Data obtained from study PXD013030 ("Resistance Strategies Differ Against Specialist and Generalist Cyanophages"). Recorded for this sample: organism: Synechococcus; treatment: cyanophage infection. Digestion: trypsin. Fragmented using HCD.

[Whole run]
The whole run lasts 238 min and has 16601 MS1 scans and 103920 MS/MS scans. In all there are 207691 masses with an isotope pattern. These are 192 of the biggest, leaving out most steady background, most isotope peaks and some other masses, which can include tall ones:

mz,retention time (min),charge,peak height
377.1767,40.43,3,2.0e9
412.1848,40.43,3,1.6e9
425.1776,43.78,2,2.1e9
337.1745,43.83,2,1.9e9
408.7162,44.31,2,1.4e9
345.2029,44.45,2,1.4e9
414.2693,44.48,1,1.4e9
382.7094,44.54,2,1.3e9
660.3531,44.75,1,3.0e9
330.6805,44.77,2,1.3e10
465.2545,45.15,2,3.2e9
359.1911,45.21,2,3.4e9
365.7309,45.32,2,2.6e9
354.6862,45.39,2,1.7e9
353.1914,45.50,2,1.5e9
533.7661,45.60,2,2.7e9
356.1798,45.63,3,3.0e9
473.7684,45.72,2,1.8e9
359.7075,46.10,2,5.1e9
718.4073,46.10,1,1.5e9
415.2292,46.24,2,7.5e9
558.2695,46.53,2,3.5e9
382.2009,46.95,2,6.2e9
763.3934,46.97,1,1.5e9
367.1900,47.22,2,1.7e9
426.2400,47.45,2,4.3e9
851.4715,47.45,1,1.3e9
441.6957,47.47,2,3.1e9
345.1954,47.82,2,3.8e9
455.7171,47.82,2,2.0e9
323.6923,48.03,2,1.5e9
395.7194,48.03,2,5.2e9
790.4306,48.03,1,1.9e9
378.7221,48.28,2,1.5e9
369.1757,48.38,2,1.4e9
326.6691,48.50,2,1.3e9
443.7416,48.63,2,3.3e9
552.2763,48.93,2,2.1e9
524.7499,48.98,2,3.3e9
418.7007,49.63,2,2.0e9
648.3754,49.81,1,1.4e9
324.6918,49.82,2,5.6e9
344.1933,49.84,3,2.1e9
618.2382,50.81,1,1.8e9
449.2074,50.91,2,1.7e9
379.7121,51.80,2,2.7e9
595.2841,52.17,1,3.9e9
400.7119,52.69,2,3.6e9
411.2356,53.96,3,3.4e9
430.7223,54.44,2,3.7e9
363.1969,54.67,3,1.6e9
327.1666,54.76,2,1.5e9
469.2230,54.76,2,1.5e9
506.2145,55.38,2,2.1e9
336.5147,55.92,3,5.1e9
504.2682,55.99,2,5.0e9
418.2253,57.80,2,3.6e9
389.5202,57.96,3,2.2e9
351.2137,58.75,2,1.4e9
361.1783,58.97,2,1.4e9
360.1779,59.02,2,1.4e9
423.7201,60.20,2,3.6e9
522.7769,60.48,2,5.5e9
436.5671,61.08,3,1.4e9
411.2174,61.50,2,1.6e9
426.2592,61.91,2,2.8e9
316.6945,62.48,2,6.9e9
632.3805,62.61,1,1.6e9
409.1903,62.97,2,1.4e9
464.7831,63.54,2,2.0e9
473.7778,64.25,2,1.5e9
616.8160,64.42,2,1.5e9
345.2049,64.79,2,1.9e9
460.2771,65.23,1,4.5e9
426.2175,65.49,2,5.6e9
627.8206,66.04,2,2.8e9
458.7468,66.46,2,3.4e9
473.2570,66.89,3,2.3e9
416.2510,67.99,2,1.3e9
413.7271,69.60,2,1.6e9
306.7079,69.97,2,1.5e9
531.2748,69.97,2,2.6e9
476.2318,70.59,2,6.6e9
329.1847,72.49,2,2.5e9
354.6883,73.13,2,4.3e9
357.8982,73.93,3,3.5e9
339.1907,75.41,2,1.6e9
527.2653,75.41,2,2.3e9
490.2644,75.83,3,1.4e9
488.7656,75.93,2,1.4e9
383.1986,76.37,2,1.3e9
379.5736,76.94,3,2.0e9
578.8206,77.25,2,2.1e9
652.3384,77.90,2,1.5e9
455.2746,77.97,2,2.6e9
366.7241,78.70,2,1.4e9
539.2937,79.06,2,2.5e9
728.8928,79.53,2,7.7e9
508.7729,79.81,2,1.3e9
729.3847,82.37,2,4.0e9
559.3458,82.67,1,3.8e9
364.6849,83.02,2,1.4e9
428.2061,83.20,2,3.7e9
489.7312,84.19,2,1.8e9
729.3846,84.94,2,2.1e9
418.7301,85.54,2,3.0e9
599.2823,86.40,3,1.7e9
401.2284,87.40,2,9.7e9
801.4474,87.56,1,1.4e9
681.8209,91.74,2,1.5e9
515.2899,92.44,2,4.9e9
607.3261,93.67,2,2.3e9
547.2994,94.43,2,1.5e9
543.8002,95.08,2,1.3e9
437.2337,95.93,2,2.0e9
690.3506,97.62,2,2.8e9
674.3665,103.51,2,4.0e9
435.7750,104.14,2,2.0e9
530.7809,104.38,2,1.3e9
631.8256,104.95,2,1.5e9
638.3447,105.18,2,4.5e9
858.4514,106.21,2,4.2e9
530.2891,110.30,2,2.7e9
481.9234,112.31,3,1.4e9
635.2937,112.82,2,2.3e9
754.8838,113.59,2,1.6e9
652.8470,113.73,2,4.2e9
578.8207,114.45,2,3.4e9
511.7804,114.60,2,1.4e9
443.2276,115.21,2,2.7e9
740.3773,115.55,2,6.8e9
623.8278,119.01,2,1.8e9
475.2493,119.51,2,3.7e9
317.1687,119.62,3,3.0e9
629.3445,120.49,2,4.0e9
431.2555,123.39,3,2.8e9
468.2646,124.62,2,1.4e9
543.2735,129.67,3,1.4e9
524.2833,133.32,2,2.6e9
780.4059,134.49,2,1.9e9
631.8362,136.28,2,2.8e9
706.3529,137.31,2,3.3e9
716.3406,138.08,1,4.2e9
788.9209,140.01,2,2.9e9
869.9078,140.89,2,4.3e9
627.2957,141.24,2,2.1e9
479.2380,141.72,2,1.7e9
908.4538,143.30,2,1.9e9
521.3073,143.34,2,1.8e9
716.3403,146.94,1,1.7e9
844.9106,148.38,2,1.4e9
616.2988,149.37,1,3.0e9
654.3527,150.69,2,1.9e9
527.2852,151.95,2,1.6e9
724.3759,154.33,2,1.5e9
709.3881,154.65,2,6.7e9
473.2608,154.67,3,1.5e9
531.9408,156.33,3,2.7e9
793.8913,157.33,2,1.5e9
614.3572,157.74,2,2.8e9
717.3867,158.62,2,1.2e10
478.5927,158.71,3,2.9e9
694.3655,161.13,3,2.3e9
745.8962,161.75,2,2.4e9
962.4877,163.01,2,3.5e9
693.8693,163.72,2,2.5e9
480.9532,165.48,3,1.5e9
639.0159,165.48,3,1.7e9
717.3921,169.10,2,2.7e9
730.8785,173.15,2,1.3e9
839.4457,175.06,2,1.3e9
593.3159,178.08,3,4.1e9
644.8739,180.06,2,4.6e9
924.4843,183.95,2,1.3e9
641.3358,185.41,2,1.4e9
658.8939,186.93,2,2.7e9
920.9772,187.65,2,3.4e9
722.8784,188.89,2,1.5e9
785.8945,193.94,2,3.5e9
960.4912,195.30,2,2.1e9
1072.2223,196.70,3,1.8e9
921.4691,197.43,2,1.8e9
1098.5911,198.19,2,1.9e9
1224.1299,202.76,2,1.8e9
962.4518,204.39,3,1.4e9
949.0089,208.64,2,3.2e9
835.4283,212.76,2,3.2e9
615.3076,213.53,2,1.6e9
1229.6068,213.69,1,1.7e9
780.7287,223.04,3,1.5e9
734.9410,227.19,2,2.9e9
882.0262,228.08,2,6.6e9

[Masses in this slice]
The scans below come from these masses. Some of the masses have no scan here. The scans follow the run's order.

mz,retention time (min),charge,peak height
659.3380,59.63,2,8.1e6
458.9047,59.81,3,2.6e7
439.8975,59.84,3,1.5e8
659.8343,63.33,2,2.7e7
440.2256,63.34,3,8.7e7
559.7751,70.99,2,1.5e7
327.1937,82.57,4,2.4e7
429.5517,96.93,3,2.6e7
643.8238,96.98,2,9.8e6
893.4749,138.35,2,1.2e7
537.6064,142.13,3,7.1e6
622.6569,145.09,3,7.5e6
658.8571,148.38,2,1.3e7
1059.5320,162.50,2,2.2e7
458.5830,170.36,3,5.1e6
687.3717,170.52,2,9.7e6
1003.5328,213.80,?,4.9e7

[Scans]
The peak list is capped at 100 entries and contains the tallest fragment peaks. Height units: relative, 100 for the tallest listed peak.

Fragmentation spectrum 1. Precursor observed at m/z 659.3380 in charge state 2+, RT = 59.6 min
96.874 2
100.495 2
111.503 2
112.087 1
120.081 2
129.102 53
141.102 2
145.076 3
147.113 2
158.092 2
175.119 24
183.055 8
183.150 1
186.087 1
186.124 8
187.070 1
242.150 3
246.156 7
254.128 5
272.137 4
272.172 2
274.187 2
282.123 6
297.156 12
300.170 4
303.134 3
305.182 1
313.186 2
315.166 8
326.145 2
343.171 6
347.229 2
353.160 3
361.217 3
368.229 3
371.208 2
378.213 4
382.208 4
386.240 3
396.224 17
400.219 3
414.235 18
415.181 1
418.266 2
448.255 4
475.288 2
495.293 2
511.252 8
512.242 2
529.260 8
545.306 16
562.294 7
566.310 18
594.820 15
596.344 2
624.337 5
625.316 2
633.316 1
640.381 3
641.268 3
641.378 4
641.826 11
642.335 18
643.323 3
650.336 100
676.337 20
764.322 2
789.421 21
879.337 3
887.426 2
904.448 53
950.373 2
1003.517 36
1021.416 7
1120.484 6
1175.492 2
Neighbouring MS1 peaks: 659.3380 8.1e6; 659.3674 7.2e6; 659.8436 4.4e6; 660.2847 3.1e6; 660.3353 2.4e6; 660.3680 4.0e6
Potential peptides:
1. EGKVDLNNSSVR - strong, 90%
Ion assignments:
* 650.336 = p-H2O++
* 904.448 = y(8)
* 1003.517 = y(9)
* 175.119 = y(1)
* 789.421 = y(7)
* 676.337 = y(6)
* 566.310 = y(10)++
* 414.235 = b(4)
* 396.224 = b(4)-H2O
* 594.820 = y(11)++
* 297.156 = b(3)-H2O
* 186.124 = internal GK
* 315.166 = b(3)
* 511.252 = b(5)-H2O
* 529.260 = b(5)
* 562.294 = y(5)
* 624.337 = b(6)-H2O
* 448.255 = y(4)
* 361.217 = y(3)
* 386.240 = a(4)
* 400.219 = internal GKVD
* 158.092 = y(1)-NH3
* 887.426 = y(8)-NH3
* 274.187 = y(2)
* 625.316 = b(6)-NH3
* 112.087 = imm(R-NH3)
* 187.070 = b(2)

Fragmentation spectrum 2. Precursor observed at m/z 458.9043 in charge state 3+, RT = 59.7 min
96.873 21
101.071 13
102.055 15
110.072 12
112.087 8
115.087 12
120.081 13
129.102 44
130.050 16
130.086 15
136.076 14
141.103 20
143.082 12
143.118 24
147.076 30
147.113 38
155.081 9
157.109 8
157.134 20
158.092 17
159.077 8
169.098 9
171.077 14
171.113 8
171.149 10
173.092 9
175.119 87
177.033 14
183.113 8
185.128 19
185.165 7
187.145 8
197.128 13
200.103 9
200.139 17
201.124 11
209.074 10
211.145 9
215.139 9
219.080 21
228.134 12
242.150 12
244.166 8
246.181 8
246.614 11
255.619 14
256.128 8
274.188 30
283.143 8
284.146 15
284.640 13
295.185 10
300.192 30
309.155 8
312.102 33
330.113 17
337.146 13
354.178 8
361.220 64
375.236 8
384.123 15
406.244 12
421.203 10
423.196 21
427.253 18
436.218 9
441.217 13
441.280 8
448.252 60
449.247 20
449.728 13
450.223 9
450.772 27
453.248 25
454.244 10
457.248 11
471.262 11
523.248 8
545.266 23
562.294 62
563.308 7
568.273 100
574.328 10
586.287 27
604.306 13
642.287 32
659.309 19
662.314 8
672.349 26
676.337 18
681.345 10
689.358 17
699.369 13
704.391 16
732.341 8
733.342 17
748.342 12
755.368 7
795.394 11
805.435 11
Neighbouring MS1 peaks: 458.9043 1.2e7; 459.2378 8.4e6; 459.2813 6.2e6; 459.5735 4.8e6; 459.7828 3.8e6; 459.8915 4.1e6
Potential peptides:
1. [Carbamidomethyl]-EGKVDLNNSSVR - weak, 50%
2. EGK[Carbamidomethyl]VDLNNSSVR - very weak, 20%
3. other - very weak, 30%
The doubt is over which residue is modified.
Ion assignments (top candidate):
* 568.273 = b(5)-H2O
* 175.119 = y(1)
* 361.220 = y(3)
* 562.294 = y(5)
* 448.252 = y(4)
* 274.188 = y(2)
* 586.287 = b(5)
* 453.248 = b(4)-H2O
* 545.266 = y(5)-NH3
* 659.309 = y(6)-NH3
* 676.337 = y(6)
* 158.092 = y(1)-NH3
* 102.055 = imm(E)
* 699.369 = b(6)
* 284.640 = b(5)-H2O++
* 471.262 = b(4)
* 795.394 = b(7)-H2O
* 157.109 = y(1)-H2O
* 112.087 = imm(R-NH3)
* 159.077 = a(1)
* 354.178 = b(3)-H2O

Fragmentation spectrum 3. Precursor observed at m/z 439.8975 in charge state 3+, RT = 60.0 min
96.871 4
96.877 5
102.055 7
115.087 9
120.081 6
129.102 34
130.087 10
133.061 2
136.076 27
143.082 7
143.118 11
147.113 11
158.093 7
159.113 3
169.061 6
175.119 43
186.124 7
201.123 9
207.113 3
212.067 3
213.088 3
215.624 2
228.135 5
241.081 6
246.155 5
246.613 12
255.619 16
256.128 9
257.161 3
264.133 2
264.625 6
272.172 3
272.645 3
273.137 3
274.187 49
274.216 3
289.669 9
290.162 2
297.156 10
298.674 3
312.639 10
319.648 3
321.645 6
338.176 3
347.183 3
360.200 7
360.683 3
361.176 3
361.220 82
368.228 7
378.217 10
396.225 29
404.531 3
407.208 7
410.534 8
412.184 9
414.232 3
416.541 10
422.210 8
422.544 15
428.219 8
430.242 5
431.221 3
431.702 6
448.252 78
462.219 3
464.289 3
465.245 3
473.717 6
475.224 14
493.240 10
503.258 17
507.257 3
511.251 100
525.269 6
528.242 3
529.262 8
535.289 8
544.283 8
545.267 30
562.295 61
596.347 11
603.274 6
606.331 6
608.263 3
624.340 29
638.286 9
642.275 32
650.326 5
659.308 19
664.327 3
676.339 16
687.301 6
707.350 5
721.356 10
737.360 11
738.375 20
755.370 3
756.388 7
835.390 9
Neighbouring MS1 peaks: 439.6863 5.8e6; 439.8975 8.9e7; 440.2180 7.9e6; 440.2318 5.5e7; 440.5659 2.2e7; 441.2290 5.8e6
Same neutral mass as scan 1, in a different charge state and at about the same time. The peaks in common include scan 1's b(4), b(5), y(1), y(2), y(3), y(4), y(5) and y(6).
Potential peptides:
1. EGKVDLNNSSVR - very strong, 99%
Ion assignments:
* 511.251 = b(5)-H2O
* 361.220 = y(3)
* 448.252 = y(4)
* 562.295 = y(5)
* 274.187 = y(2)
* 175.119 = y(1)
* 545.267 = y(5)-NH3
* 396.225 = b(4)-H2O
* 624.340 = b(6)-H2O
* 738.375 = b(7)-H2O
* 659.308 = y(6)-NH3
* 676.339 = y(6)
* 297.156 = b(3)-H2O
* 256.128 = b(5)-H2O++
* 544.283 = y(5)-H2O
* 529.262 = b(5)
* 186.124 = internal GK
* 102.055 = a(1)
* 756.388 = b(7)
* 158.093 = y(1)-NH3
* 169.061 = b(2)-H2O
* 228.135 = internal LN
* 430.242 = y(4)-H2O
* 273.137 = y(5)-NH3++
* 257.161 = y(2)-NH3
* 272.645 = y(5)-H2O++
* 414.232 = b(4)
* 431.221 = y(4)-NH3
* 215.624 = y(4)-H2O++

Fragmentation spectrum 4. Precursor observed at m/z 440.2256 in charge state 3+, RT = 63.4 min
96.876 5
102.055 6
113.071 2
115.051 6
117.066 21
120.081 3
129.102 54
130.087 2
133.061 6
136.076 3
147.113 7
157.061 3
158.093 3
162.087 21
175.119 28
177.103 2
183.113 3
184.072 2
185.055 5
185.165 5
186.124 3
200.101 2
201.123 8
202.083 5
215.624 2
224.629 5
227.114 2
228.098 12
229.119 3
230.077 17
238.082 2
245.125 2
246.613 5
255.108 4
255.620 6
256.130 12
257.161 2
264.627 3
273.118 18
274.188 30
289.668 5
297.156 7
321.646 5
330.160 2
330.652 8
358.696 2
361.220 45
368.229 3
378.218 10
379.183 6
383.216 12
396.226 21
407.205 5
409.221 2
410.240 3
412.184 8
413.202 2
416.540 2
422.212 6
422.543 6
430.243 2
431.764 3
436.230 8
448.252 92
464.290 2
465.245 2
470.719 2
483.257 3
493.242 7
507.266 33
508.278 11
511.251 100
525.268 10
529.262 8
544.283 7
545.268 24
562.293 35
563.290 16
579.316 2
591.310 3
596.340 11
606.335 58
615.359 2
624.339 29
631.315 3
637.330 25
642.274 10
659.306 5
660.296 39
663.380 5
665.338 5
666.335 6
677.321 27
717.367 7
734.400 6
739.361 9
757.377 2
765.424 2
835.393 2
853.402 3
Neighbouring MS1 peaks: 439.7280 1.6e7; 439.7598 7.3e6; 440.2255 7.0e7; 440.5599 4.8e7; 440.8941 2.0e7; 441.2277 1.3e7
Compared with scan 3, the neutral mass is about 0.98 Da heavier. Shared peaks include that scan's b(5), y(1), y(2), y(3), y(4) and y(5). Shifted by that mass: scan 3's b(7) to 757.377, y(6) to 677.321.
Potential peptides:
1. EGKVDLN[Deamidated]NSSVR - very strong, 99%
Ion assignments:
* 511.251 = b(5)-H2O
* 448.252 = y(4)
* 361.220 = y(3)
* 660.296 = y(6)-NH3
* 562.293 = y(5)
* 274.188 = y(2)
* 624.339 = b(6)-H2O
* 175.119 = y(1)
* 677.321 = y(6)
* 545.268 = y(5)-NH3
* 396.226 = b(4)-H2O
* 230.077 = internal N[Deamidated]N
* 256.130 = b(5)-H2O++
* 739.361 = b(7)-H2O
* 330.652 = y(6)-NH3++
* 529.262 = b(5)
* 201.123 = internal DL-CO
* 297.156 = b(3)-H2O
* 544.283 = y(5)-H2O
* 102.055 = a(1)
* 202.083 = internal NS
* 224.629 = y(4)++
* 659.306 = y(6)-H2O
* 186.124 = internal GK
* 158.093 = y(1)-NH3
* 229.119 = internal DL
* 853.402 = b(8)-H2O
* 257.161 = y(2)-NH3
* 215.624 = y(4)-H2O++
* 757.377 = b(7)
* 184.072 = internal NS-H2O
* 330.160 = y(6)-H2O++
* 430.243 = y(4)-H2O
* 470.719 = b(9)-H2O++

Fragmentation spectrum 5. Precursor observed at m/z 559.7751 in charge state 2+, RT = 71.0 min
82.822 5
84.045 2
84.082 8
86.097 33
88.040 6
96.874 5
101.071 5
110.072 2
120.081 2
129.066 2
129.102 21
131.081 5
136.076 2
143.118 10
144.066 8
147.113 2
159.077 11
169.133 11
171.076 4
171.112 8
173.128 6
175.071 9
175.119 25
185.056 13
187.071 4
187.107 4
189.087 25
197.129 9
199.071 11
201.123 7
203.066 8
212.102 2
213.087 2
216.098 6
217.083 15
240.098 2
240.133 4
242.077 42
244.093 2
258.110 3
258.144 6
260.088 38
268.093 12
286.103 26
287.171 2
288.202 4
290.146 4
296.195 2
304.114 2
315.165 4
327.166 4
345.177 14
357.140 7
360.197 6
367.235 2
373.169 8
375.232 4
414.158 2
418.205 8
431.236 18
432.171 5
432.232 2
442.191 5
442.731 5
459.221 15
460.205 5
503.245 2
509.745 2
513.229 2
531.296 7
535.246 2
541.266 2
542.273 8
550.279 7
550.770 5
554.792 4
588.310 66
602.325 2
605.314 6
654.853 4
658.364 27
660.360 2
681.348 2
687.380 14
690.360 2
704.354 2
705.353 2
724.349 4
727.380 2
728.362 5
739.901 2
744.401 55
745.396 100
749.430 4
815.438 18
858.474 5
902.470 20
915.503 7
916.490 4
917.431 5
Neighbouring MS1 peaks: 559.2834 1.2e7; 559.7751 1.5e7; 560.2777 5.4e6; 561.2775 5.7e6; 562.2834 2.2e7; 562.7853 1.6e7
Potential peptides:
1. DTSAGVGLQDR - very strong, 99%
Ion assignments:
* 588.310 = y(5)
* 744.401 = y(7)
* 86.097 = imm(L/I)
* 286.103 = b(3)-H2O
* 175.119 = y(1)
* 189.087 = a(2)
* 902.470 = y(9)
* 815.438 = y(8)
* 217.083 = b(2)
* 687.380 = y(6)
* 199.071 = b(2)-H2O
* 418.205 = y(3)
* 357.140 = b(4)-H2O
* 216.098 = internal SAG
* 88.040 = a(1)
* 442.731 = y(9)-H2O++
* 432.171 = b(5)
* 550.770 = p-H2O++
* 101.071 = imm(Q)
* 315.165 = internal SAGV
* 290.146 = y(2)
* 727.380 = y(7)-NH3
* 414.158 = b(5)-H2O
* 84.045 = imm(Q-NH3)
* 513.229 = b(6)-H2O
* 304.114 = b(3)

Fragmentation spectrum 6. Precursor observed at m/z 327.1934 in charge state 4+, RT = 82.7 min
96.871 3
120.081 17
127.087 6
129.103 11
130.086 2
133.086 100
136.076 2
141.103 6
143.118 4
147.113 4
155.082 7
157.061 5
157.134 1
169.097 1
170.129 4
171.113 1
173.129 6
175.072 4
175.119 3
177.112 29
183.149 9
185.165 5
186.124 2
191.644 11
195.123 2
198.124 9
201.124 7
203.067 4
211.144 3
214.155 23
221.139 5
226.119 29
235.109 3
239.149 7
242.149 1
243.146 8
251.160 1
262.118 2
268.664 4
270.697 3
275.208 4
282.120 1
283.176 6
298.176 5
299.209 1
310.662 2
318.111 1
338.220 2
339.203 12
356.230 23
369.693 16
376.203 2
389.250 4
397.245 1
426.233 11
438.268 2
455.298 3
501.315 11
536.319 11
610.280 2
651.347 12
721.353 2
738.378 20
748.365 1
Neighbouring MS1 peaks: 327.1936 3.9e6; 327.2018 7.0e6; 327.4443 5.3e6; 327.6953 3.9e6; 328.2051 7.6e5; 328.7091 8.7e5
Potential peptides: no peptide assigned

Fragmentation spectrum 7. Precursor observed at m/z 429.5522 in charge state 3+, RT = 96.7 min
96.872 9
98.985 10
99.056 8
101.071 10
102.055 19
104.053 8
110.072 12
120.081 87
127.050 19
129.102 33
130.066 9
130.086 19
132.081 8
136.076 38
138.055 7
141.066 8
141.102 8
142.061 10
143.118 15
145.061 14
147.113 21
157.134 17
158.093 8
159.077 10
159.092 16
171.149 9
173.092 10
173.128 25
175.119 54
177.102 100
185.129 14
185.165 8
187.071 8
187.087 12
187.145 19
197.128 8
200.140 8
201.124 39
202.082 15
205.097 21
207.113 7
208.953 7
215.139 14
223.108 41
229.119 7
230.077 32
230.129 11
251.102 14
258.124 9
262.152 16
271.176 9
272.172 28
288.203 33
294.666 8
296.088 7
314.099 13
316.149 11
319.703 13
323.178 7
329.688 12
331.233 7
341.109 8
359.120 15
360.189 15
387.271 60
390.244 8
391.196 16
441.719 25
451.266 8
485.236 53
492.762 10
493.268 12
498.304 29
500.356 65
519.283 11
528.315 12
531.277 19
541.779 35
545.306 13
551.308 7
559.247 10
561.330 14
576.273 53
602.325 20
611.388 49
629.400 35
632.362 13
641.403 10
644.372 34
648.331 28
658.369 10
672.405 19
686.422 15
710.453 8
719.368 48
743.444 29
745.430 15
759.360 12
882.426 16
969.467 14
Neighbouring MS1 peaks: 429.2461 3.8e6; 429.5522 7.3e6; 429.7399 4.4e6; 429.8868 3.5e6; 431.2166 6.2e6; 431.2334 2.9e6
Potential peptides:
1. GFISYAEESRK - very strong, 99%
Ion assignments:
* 177.102 = a(2)
* 120.081 = imm(F)
* 485.236 = y(8)++
* 719.368 = y(6)
* 136.076 = imm(Y)
* 541.779 = y(9)++
* 129.102 = y(1)-H2O
* 648.331 = y(5)
* 441.719 = y(7)++
* 205.097 = b(2)
* 147.113 = y(1)
* 130.086 = y(1)-NH3
* 102.055 = imm(E)
* 882.426 = y(7)
* 360.189 = y(6)++
* 969.467 = y(8)
* 187.087 = b(2)-H2O
* 519.283 = y(4)
* 390.244 = y(3)

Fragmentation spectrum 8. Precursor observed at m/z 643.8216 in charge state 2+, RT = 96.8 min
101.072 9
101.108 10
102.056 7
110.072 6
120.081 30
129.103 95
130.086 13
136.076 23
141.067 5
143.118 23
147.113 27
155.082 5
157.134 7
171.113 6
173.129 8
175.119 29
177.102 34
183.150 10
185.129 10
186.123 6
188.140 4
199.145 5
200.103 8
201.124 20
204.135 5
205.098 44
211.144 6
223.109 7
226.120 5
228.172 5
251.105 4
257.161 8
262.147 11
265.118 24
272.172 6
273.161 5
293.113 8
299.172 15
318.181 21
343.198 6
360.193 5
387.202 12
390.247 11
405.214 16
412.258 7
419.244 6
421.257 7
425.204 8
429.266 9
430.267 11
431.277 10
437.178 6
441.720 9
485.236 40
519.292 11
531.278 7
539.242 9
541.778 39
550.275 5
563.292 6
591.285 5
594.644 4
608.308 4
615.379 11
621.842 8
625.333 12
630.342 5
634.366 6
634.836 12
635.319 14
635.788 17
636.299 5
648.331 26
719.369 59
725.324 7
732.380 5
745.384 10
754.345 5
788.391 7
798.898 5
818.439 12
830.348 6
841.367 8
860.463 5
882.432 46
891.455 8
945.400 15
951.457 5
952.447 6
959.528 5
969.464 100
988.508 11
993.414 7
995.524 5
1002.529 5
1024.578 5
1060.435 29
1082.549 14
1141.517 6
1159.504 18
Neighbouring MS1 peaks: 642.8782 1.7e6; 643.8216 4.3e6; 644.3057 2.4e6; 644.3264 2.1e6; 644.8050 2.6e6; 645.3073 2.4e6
Same neutral mass as scan 7, in a different charge state and at about the same time. Recurring here: that scan's y(4), y(5), y(6), y(7), y(7)++, y(8), y(8)++ and y(9)++.
Potential peptides:
1. GFISYAEESRK - very strong, 99%
Ion assignments:
* 969.464 = y(8)
* 129.103 = y(1)-H2O
* 719.369 = y(6)
* 882.432 = y(7)
* 205.098 = b(2)
* 485.236 = y(8)++
* 541.778 = y(9)++
* 177.102 = a(2)
* 120.081 = imm(F)
* 147.113 = y(1)
* 648.331 = y(5)
* 136.076 = imm(Y)
* 318.181 = b(3)
* 201.124 = internal IS
* 405.214 = b(4)
* 1082.549 = y(9)
* 130.086 = y(1)-NH3
* 387.202 = b(4)-H2O
* 519.292 = y(4)
* 390.247 = y(3)
* 101.108 = imm(K)
* 441.720 = y(7)++
* 173.129 = internal IS-CO
* 102.056 = imm(E)
* 223.109 = internal SY-CO
* 951.457 = y(8)-H2O
* 251.105 = internal SY

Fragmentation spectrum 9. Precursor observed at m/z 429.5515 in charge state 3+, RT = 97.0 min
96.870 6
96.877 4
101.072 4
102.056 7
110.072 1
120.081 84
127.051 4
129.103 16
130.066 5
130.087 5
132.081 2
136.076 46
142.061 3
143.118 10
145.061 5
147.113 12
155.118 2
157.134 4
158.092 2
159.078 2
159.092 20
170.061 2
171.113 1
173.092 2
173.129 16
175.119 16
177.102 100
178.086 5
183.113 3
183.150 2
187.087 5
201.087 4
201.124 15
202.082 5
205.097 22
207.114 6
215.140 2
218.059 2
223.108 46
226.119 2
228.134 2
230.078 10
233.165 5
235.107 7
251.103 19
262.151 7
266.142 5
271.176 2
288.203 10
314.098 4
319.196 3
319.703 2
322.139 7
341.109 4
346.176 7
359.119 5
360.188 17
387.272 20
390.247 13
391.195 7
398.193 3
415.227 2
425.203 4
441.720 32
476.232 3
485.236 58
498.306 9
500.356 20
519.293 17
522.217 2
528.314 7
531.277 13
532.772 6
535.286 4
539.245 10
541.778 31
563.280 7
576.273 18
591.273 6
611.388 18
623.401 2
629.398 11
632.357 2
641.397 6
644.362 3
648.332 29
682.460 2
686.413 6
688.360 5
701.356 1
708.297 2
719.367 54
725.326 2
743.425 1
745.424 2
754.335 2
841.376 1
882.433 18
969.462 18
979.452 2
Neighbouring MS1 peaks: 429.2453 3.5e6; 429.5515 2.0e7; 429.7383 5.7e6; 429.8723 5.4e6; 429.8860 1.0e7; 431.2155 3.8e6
The same precursor as scan 7 and at about the same time. The peaks in common include that scan's y(5), y(6), y(6)++, y(7), y(7)++, y(8), y(8)++ and y(9)++.
Potential peptides:
1. GFISYAEESRK - very strong, 99%
Ion assignments:
* 177.102 = a(2)
* 120.081 = imm(F)
* 485.236 = y(8)++
* 719.367 = y(6)
* 223.108 = internal SY-CO
* 136.076 = imm(Y)
* 441.720 = y(7)++
* 541.778 = y(9)++
* 648.332 = y(5)
* 205.097 = b(2)
* 251.103 = internal SY
* 969.462 = y(8)
* 882.433 = y(7)
* 519.293 = y(4)
* 360.188 = y(6)++
* 129.103 = y(1)-H2O
* 173.129 = internal IS-CO
* 201.124 = internal IS
* 390.247 = y(3)
* 147.113 = y(1)
* 102.056 = imm(E)
* 235.107 = internal YA
* 322.139 = internal SYA
* 207.114 = internal YA-CO
* 532.772 = y(9)-H2O++
* 130.087 = y(1)-NH3
* 187.087 = b(2)-H2O
* 201.087 = internal AE
* 476.232 = y(8)-H2O++
* 183.113 = internal IS-H2O
* 173.092 = internal AE-CO
* 701.356 = y(6)-H2O

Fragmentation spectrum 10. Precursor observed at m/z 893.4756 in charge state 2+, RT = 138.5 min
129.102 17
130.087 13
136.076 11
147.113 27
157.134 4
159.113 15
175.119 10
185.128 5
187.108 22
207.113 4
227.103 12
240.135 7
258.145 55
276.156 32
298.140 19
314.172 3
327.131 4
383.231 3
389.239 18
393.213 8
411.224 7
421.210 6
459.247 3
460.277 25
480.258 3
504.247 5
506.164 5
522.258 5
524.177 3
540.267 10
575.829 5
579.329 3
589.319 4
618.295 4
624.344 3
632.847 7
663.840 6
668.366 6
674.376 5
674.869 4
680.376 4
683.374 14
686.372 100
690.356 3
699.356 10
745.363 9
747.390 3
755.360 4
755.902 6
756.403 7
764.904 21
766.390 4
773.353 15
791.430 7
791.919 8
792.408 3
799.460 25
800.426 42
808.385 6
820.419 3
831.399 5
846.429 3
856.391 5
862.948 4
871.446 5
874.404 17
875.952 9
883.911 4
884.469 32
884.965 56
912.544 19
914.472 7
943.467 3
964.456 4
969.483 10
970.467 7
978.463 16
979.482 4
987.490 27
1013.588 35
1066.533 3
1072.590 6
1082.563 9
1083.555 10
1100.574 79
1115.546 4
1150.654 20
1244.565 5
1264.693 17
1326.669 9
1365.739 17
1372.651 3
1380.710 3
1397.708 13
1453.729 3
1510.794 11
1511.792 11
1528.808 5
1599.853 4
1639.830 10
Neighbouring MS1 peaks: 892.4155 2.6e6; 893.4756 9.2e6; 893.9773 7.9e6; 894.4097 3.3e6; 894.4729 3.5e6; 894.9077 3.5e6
Potential peptides:
1. SVAYTNHTLLPEALEK - very strong, 99%
Ion assignments:
* 686.372 = y(6)
* 1100.574 = b(10)
* 884.965 = p-NH3++
* 258.145 = b(3)
* 800.426 = y(14)++
* 1013.588 = y(9)
* 884.469 = p-H2O++
* 276.156 = y(2)
* 987.490 = b(9)
* 147.113 = y(1)
* 799.460 = y(7)
* 460.277 = y(4)
* 187.108 = b(2)
* 764.904 = y(13)++
* 1150.654 = y(10)
* 912.544 = y(8)
* 298.140 = internal PEA
* 389.239 = y(3)
* 874.404 = b(8)
* 129.102 = y(1)-H2O
* 1365.739 = y(12)
* 1264.693 = y(11)
* 773.353 = b(7)
* 159.113 = a(2)
* 683.374 = y(12)++
* 1397.708 = b(13)
* 130.087 = y(1)-NH3
* 227.103 = internal PE
* 136.076 = imm(Y)
* 1511.792 = b(14) isotope
* 1510.794 = b(14)
* 540.267 = internal PEALE
* 699.356 = b(13)++
* 1083.555 = b(10)-NH3
* 1639.830 = b(15)
* 969.483 = b(9)-H2O
* 1326.669 = b(12)
* 1082.563 = b(10)-H2O
* 745.363 = a(7)
* 393.213 = a(4)
* 240.135 = b(3)-H2O
* 756.403 = b(14)++ isotope
* 411.224 = internal LPEA
* 970.467 = b(9)-NH3
* 632.847 = y(11)++
* 421.210 = b(4)
* 663.840 = b(12)++
* 668.366 = y(6)-H2O
* 755.902 = b(14)++
* 575.829 = y(10)++
* 504.247 = b(5)-H2O
* 522.258 = b(5)
* 185.128 = internal AL
* 856.391 = b(8)-H2O
* 1528.808 = y(13)
* 1599.853 = y(14)
* 618.295 = b(6)-H2O
* 589.319 = y(5)
* 157.134 = internal AL-CO
* 314.172 = internal EAL
* 690.356 = b(13)-H2O++
* 820.419 = b(15)++
* 747.390 = b(14)-NH3++

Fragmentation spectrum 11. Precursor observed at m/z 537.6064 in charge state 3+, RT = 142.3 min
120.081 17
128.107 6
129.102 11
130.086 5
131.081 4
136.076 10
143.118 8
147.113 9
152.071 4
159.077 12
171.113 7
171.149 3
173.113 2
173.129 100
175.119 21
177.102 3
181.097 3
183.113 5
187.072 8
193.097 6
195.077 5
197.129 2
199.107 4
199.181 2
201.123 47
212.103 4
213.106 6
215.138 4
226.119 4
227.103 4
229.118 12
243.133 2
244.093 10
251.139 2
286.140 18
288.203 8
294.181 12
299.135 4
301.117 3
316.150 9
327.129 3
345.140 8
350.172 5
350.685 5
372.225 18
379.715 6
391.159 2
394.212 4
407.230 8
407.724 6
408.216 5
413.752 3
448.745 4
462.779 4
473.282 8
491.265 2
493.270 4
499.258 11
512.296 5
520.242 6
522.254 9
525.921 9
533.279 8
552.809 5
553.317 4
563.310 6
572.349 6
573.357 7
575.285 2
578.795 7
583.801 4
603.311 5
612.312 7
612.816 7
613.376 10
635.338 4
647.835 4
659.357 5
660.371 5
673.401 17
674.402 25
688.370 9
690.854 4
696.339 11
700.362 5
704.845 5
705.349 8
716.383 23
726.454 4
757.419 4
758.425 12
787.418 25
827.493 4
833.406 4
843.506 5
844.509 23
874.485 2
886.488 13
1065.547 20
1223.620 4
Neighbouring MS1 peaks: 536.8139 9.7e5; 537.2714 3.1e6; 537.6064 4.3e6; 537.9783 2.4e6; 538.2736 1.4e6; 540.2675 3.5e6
Potential peptides:
1. NPELLDDLHSESLK selected as M+1 - strong, 90%
Ion assignments:
* 499.258 = y(13)+++
* 129.102 = y(1)-H2O
* 522.254 = y(9)++
* 147.113 = y(1)
* 407.230 = y(7)++
* 578.795 = y(10)++
* 563.310 = y(5)
* 130.086 = y(1)-NH3
* 700.362 = y(6)
* 350.685 = y(6)++
* 195.077 = b(2)-NH3
* 635.338 = y(11)++
* 690.854 = y(12)-H2O++
* 212.103 = b(2)

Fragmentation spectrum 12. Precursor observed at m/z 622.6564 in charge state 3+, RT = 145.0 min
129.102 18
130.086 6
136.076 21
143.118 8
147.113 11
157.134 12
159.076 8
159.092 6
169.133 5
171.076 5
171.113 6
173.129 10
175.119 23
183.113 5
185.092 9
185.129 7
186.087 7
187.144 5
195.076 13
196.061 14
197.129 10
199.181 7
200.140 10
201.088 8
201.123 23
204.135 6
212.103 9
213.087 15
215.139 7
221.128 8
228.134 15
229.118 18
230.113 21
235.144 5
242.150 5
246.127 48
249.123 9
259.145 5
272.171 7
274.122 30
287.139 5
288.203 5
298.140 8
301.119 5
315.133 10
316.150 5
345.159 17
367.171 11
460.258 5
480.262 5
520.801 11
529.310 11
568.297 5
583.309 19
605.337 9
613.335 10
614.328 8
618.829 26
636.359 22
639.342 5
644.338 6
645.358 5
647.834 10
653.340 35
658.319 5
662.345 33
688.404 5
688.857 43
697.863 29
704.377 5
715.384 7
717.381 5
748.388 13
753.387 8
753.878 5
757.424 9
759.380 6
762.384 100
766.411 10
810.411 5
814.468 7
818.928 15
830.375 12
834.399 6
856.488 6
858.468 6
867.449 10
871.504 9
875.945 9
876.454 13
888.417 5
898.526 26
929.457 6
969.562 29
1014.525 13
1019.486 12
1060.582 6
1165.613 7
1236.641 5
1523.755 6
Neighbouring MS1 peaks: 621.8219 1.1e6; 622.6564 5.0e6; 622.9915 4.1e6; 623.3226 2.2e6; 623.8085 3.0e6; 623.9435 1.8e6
Potential peptides:
1. TQHLRPGFLDASAELNP - very strong, 99%
Ion assignments:
* 762.384 = b(14)++
* 688.857 = b(13)-H2O++
* 653.340 = b(12)-H2O++
* 662.345 = b(12)++
* 697.863 = b(13)++
* 618.829 = b(11)++
* 636.359 = b(5)
* 230.113 = b(2)
* 583.309 = b(10)++
* 818.928 = b(15)++
* 213.087 = b(2)-NH3
* 876.454 = b(16)++ isotope
* 367.171 = b(3)
* 212.103 = b(2)-H2O
* 875.945 = b(16)++
* 1165.613 = b(10)
* 929.457 = y(9)
* 1523.755 = b(14)
* 480.262 = b(4)
* 810.411 = b(15)-NH3++
* 1236.641 = b(11)

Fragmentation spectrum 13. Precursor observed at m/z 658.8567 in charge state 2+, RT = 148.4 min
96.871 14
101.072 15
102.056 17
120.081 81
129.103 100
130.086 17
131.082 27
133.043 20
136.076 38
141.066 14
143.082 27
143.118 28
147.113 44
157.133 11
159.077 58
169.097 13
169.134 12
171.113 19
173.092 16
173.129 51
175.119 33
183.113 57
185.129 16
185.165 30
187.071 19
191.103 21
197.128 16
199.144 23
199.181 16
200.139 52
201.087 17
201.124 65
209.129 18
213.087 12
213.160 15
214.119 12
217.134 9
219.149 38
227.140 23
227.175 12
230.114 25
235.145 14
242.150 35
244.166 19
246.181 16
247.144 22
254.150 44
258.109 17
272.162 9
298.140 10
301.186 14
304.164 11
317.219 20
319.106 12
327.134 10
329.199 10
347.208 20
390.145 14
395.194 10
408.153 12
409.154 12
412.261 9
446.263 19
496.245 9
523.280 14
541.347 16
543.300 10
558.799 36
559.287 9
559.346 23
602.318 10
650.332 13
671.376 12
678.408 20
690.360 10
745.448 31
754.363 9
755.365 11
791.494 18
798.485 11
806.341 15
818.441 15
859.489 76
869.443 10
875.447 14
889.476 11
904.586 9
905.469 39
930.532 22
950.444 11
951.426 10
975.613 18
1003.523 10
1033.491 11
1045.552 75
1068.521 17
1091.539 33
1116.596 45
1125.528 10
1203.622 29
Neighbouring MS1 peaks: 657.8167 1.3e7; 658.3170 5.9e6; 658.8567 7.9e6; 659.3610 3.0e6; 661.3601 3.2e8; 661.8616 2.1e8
Potential peptides:
1. LSAN[Deamidated]ANSVLEAVK - very strong, 99%
Ion assignments:
* 129.103 = y(1)-H2O
* 859.489 = y(8)
* 1045.552 = y(10)
* 201.124 = b(2)
* 183.113 = b(2)-H2O
* 173.129 = a(2)
* 1116.596 = y(11)
* 254.150 = b(3)-H2O
* 147.113 = y(1)
* 558.799 = y(11)++
* 745.448 = y(7)
* 1203.622 = y(12)
* 559.346 = y(5)
* 930.532 = y(9)
* 317.219 = y(3)
* 446.263 = y(4)
* 244.166 = a(3)
* 102.056 = imm(E)
* 258.109 = internal AN[Deamidated]A
* 130.086 = y(1)-NH3
* 246.181 = y(2)
* 523.280 = y(10)++
* 602.318 = y(12)++
* 272.162 = b(3)

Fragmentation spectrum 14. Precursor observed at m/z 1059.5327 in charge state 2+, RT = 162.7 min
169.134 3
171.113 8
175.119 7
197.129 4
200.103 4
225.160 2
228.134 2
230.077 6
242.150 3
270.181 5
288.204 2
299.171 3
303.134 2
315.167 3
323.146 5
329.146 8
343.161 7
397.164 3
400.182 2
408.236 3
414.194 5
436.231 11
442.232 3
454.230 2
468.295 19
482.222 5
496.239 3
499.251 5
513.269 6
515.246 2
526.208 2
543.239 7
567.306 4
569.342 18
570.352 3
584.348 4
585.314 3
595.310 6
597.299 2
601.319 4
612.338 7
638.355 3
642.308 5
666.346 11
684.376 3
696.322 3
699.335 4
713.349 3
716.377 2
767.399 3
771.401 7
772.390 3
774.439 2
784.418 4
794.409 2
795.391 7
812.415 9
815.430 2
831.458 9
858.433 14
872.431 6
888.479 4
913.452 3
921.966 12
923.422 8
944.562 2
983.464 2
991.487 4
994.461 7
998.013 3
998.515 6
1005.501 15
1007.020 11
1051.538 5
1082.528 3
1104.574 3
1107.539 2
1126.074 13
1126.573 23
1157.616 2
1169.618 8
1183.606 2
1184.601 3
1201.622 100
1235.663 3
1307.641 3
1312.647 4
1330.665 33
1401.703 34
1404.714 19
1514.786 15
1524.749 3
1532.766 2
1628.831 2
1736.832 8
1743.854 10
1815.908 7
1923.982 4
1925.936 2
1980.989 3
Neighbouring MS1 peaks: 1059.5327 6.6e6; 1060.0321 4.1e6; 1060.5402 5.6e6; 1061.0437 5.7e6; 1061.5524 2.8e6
Potential peptides:
1. AGAEAIWLEAESIQVGRC[Carbamidomethyl]R selected as M+2 - weak, 60%
2. AGAEAIWLEAESIQ[Deamidated]VGRC[Carbamidomethyl]R selected as M+1 - very weak, 15%
3. other - very weak, 25%
Either deamidation, or the instrument picked a heavier isotope.
Ion assignments (top candidate):
* 812.415 = b(8)
* 329.146 = b(4)
* 175.119 = y(1)
* 513.269 = b(6)
* 200.103 = b(3)
* 699.335 = b(7)
* 888.479 = y(7)
* 1104.574 = y(9)
* 400.182 = b(5)
* 794.409 = b(8)-H2O

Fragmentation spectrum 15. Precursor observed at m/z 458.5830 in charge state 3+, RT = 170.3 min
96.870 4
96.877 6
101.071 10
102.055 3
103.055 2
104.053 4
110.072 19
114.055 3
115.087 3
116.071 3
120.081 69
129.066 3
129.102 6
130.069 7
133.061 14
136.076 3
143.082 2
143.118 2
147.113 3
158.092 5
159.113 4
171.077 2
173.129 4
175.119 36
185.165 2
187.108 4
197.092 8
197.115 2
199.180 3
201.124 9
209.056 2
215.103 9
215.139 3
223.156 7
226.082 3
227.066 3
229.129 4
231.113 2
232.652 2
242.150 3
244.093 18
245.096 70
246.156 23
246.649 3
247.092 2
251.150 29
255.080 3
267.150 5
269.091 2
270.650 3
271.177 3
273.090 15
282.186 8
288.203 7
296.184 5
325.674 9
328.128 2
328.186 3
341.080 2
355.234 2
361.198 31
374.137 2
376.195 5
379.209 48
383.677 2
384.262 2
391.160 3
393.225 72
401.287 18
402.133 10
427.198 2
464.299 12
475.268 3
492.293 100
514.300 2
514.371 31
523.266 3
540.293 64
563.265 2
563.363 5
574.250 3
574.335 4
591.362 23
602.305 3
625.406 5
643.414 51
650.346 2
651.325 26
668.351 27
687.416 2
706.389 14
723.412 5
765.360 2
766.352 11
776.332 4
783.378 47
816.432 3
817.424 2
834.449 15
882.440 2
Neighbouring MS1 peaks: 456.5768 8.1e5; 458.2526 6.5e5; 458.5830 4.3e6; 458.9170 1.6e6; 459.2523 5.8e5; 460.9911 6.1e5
Potential peptides:
1. HLQLVDQFFAR - very strong, 99%
Ion assignments:
* 492.293 = b(4)
* 393.225 = y(3)
* 120.081 = imm(F)
* 540.293 = y(4)
* 379.209 = b(3)
* 783.378 = y(6)
* 175.119 = y(1)
* 361.198 = b(3)-H2O
* 251.150 = b(2)
* 668.351 = y(5)
* 651.325 = y(5)-NH3
* 591.362 = b(5)
* 246.156 = y(2)
* 110.072 = imm(H)
* 244.093 = internal DQ
* 834.449 = b(7)
* 706.389 = b(6)
* 464.299 = a(4)
* 766.352 = y(6)-NH3
* 101.071 = imm(Q)
* 215.103 = internal VD
* 223.156 = a(2)
* 563.363 = a(5)
* 296.184 = b(5)++
* 376.195 = y(3)-NH3
* 158.092 = y(1)-NH3
* 187.108 = internal VD-CO
* 229.129 = y(2)-NH3
* 574.335 = b(5)-NH3
* 242.150 = internal LQ
* 270.650 = y(4)++
* 246.649 = b(4)++
* 816.432 = b(7)-H2O
* 475.268 = b(4)-NH3
* 523.266 = y(4)-NH3
* 391.160 = internal DQF
* 328.186 = internal LVD
* 197.115 = y(3)++
* 817.424 = b(7)-NH3
* 355.234 = internal LQL
* 383.677 = y(6)-NH3++
* 882.440 = y(7)

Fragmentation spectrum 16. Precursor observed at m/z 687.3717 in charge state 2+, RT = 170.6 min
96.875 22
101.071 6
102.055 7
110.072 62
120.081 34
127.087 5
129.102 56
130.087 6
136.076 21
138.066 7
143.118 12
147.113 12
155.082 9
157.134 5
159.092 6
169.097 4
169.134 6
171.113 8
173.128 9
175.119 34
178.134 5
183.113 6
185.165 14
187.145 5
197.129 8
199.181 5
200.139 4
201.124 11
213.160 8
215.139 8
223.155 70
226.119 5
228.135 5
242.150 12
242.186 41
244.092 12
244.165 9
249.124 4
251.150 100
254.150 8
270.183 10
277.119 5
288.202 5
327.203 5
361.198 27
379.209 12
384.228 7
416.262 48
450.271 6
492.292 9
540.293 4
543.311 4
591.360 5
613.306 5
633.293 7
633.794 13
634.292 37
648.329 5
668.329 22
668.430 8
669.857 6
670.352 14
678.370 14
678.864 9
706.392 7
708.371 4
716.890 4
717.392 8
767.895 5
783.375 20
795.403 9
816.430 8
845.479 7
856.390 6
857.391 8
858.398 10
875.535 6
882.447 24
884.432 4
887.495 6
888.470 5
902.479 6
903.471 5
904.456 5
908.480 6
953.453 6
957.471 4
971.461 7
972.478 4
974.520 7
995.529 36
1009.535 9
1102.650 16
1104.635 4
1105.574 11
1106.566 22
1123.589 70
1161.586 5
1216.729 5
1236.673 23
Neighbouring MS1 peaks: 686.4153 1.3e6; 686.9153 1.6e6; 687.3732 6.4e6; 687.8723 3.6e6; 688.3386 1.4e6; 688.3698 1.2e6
Same neutral mass as scan 15, at another charge and at about the same time. The peaks in common include scan 15's b(3), b(4), b(5), b(6), y(1), y(4), y(6) and y(7).
Potential peptides:
1. HLQLVDQFFAR - very strong, 99%
Ion assignments:
* 251.150 = b(2)
* 1123.589 = y(9)
* 223.155 = a(2)
* 110.072 = imm(H)
* 995.529 = y(8)
* 120.081 = imm(F)
* 175.119 = y(1)
* 361.198 = b(3)-H2O
* 882.447 = y(7)
* 1236.673 = y(10)
* 1106.566 = y(9)-NH3
* 783.375 = y(6)
* 678.370 = p-H2O++
* 185.165 = internal LV-CO
* 242.150 = internal LQ
* 379.209 = b(3)
* 244.092 = internal DQ
* 1105.574 = y(9)-H2O
* 492.292 = b(4)
* 213.160 = internal LV
* 816.430 = b(7)-H2O
* 706.392 = b(6)
* 101.071 = imm(Q)
* 591.360 = b(5)
* 540.293 = y(4)

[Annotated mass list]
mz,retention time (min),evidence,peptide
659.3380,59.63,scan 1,EGKVDLNNSSVR
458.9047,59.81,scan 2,[Carbamidomethyl]-EGKVDLNNSSVR (only a guess)
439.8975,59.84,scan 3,EGKVDLNNSSVR
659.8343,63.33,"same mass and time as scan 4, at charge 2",EGKVDLN[Deamidated]NSSVR
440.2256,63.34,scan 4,EGKVDLN[Deamidated]NSSVR
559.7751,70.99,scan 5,DTSAGVGLQDR
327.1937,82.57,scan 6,no label
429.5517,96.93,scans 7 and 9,GFISYAEESRK
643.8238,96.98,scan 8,GFISYAEESRK
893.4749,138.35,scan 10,SVAYTNHTLLPEALEK
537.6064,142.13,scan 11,NPELLDDLHSESLK selected as M+1
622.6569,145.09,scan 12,TQHLRPGFLDASAELNP
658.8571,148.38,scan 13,LSAN[Deamidated]ANSVLEAVK
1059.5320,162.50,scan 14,AGAEAIWLEAESIQVGRC[Carbamidomethyl]R selected as M+2 (uncertain)
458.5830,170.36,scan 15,HLQLVDQFFAR
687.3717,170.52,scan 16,HLQLVDQFFAR
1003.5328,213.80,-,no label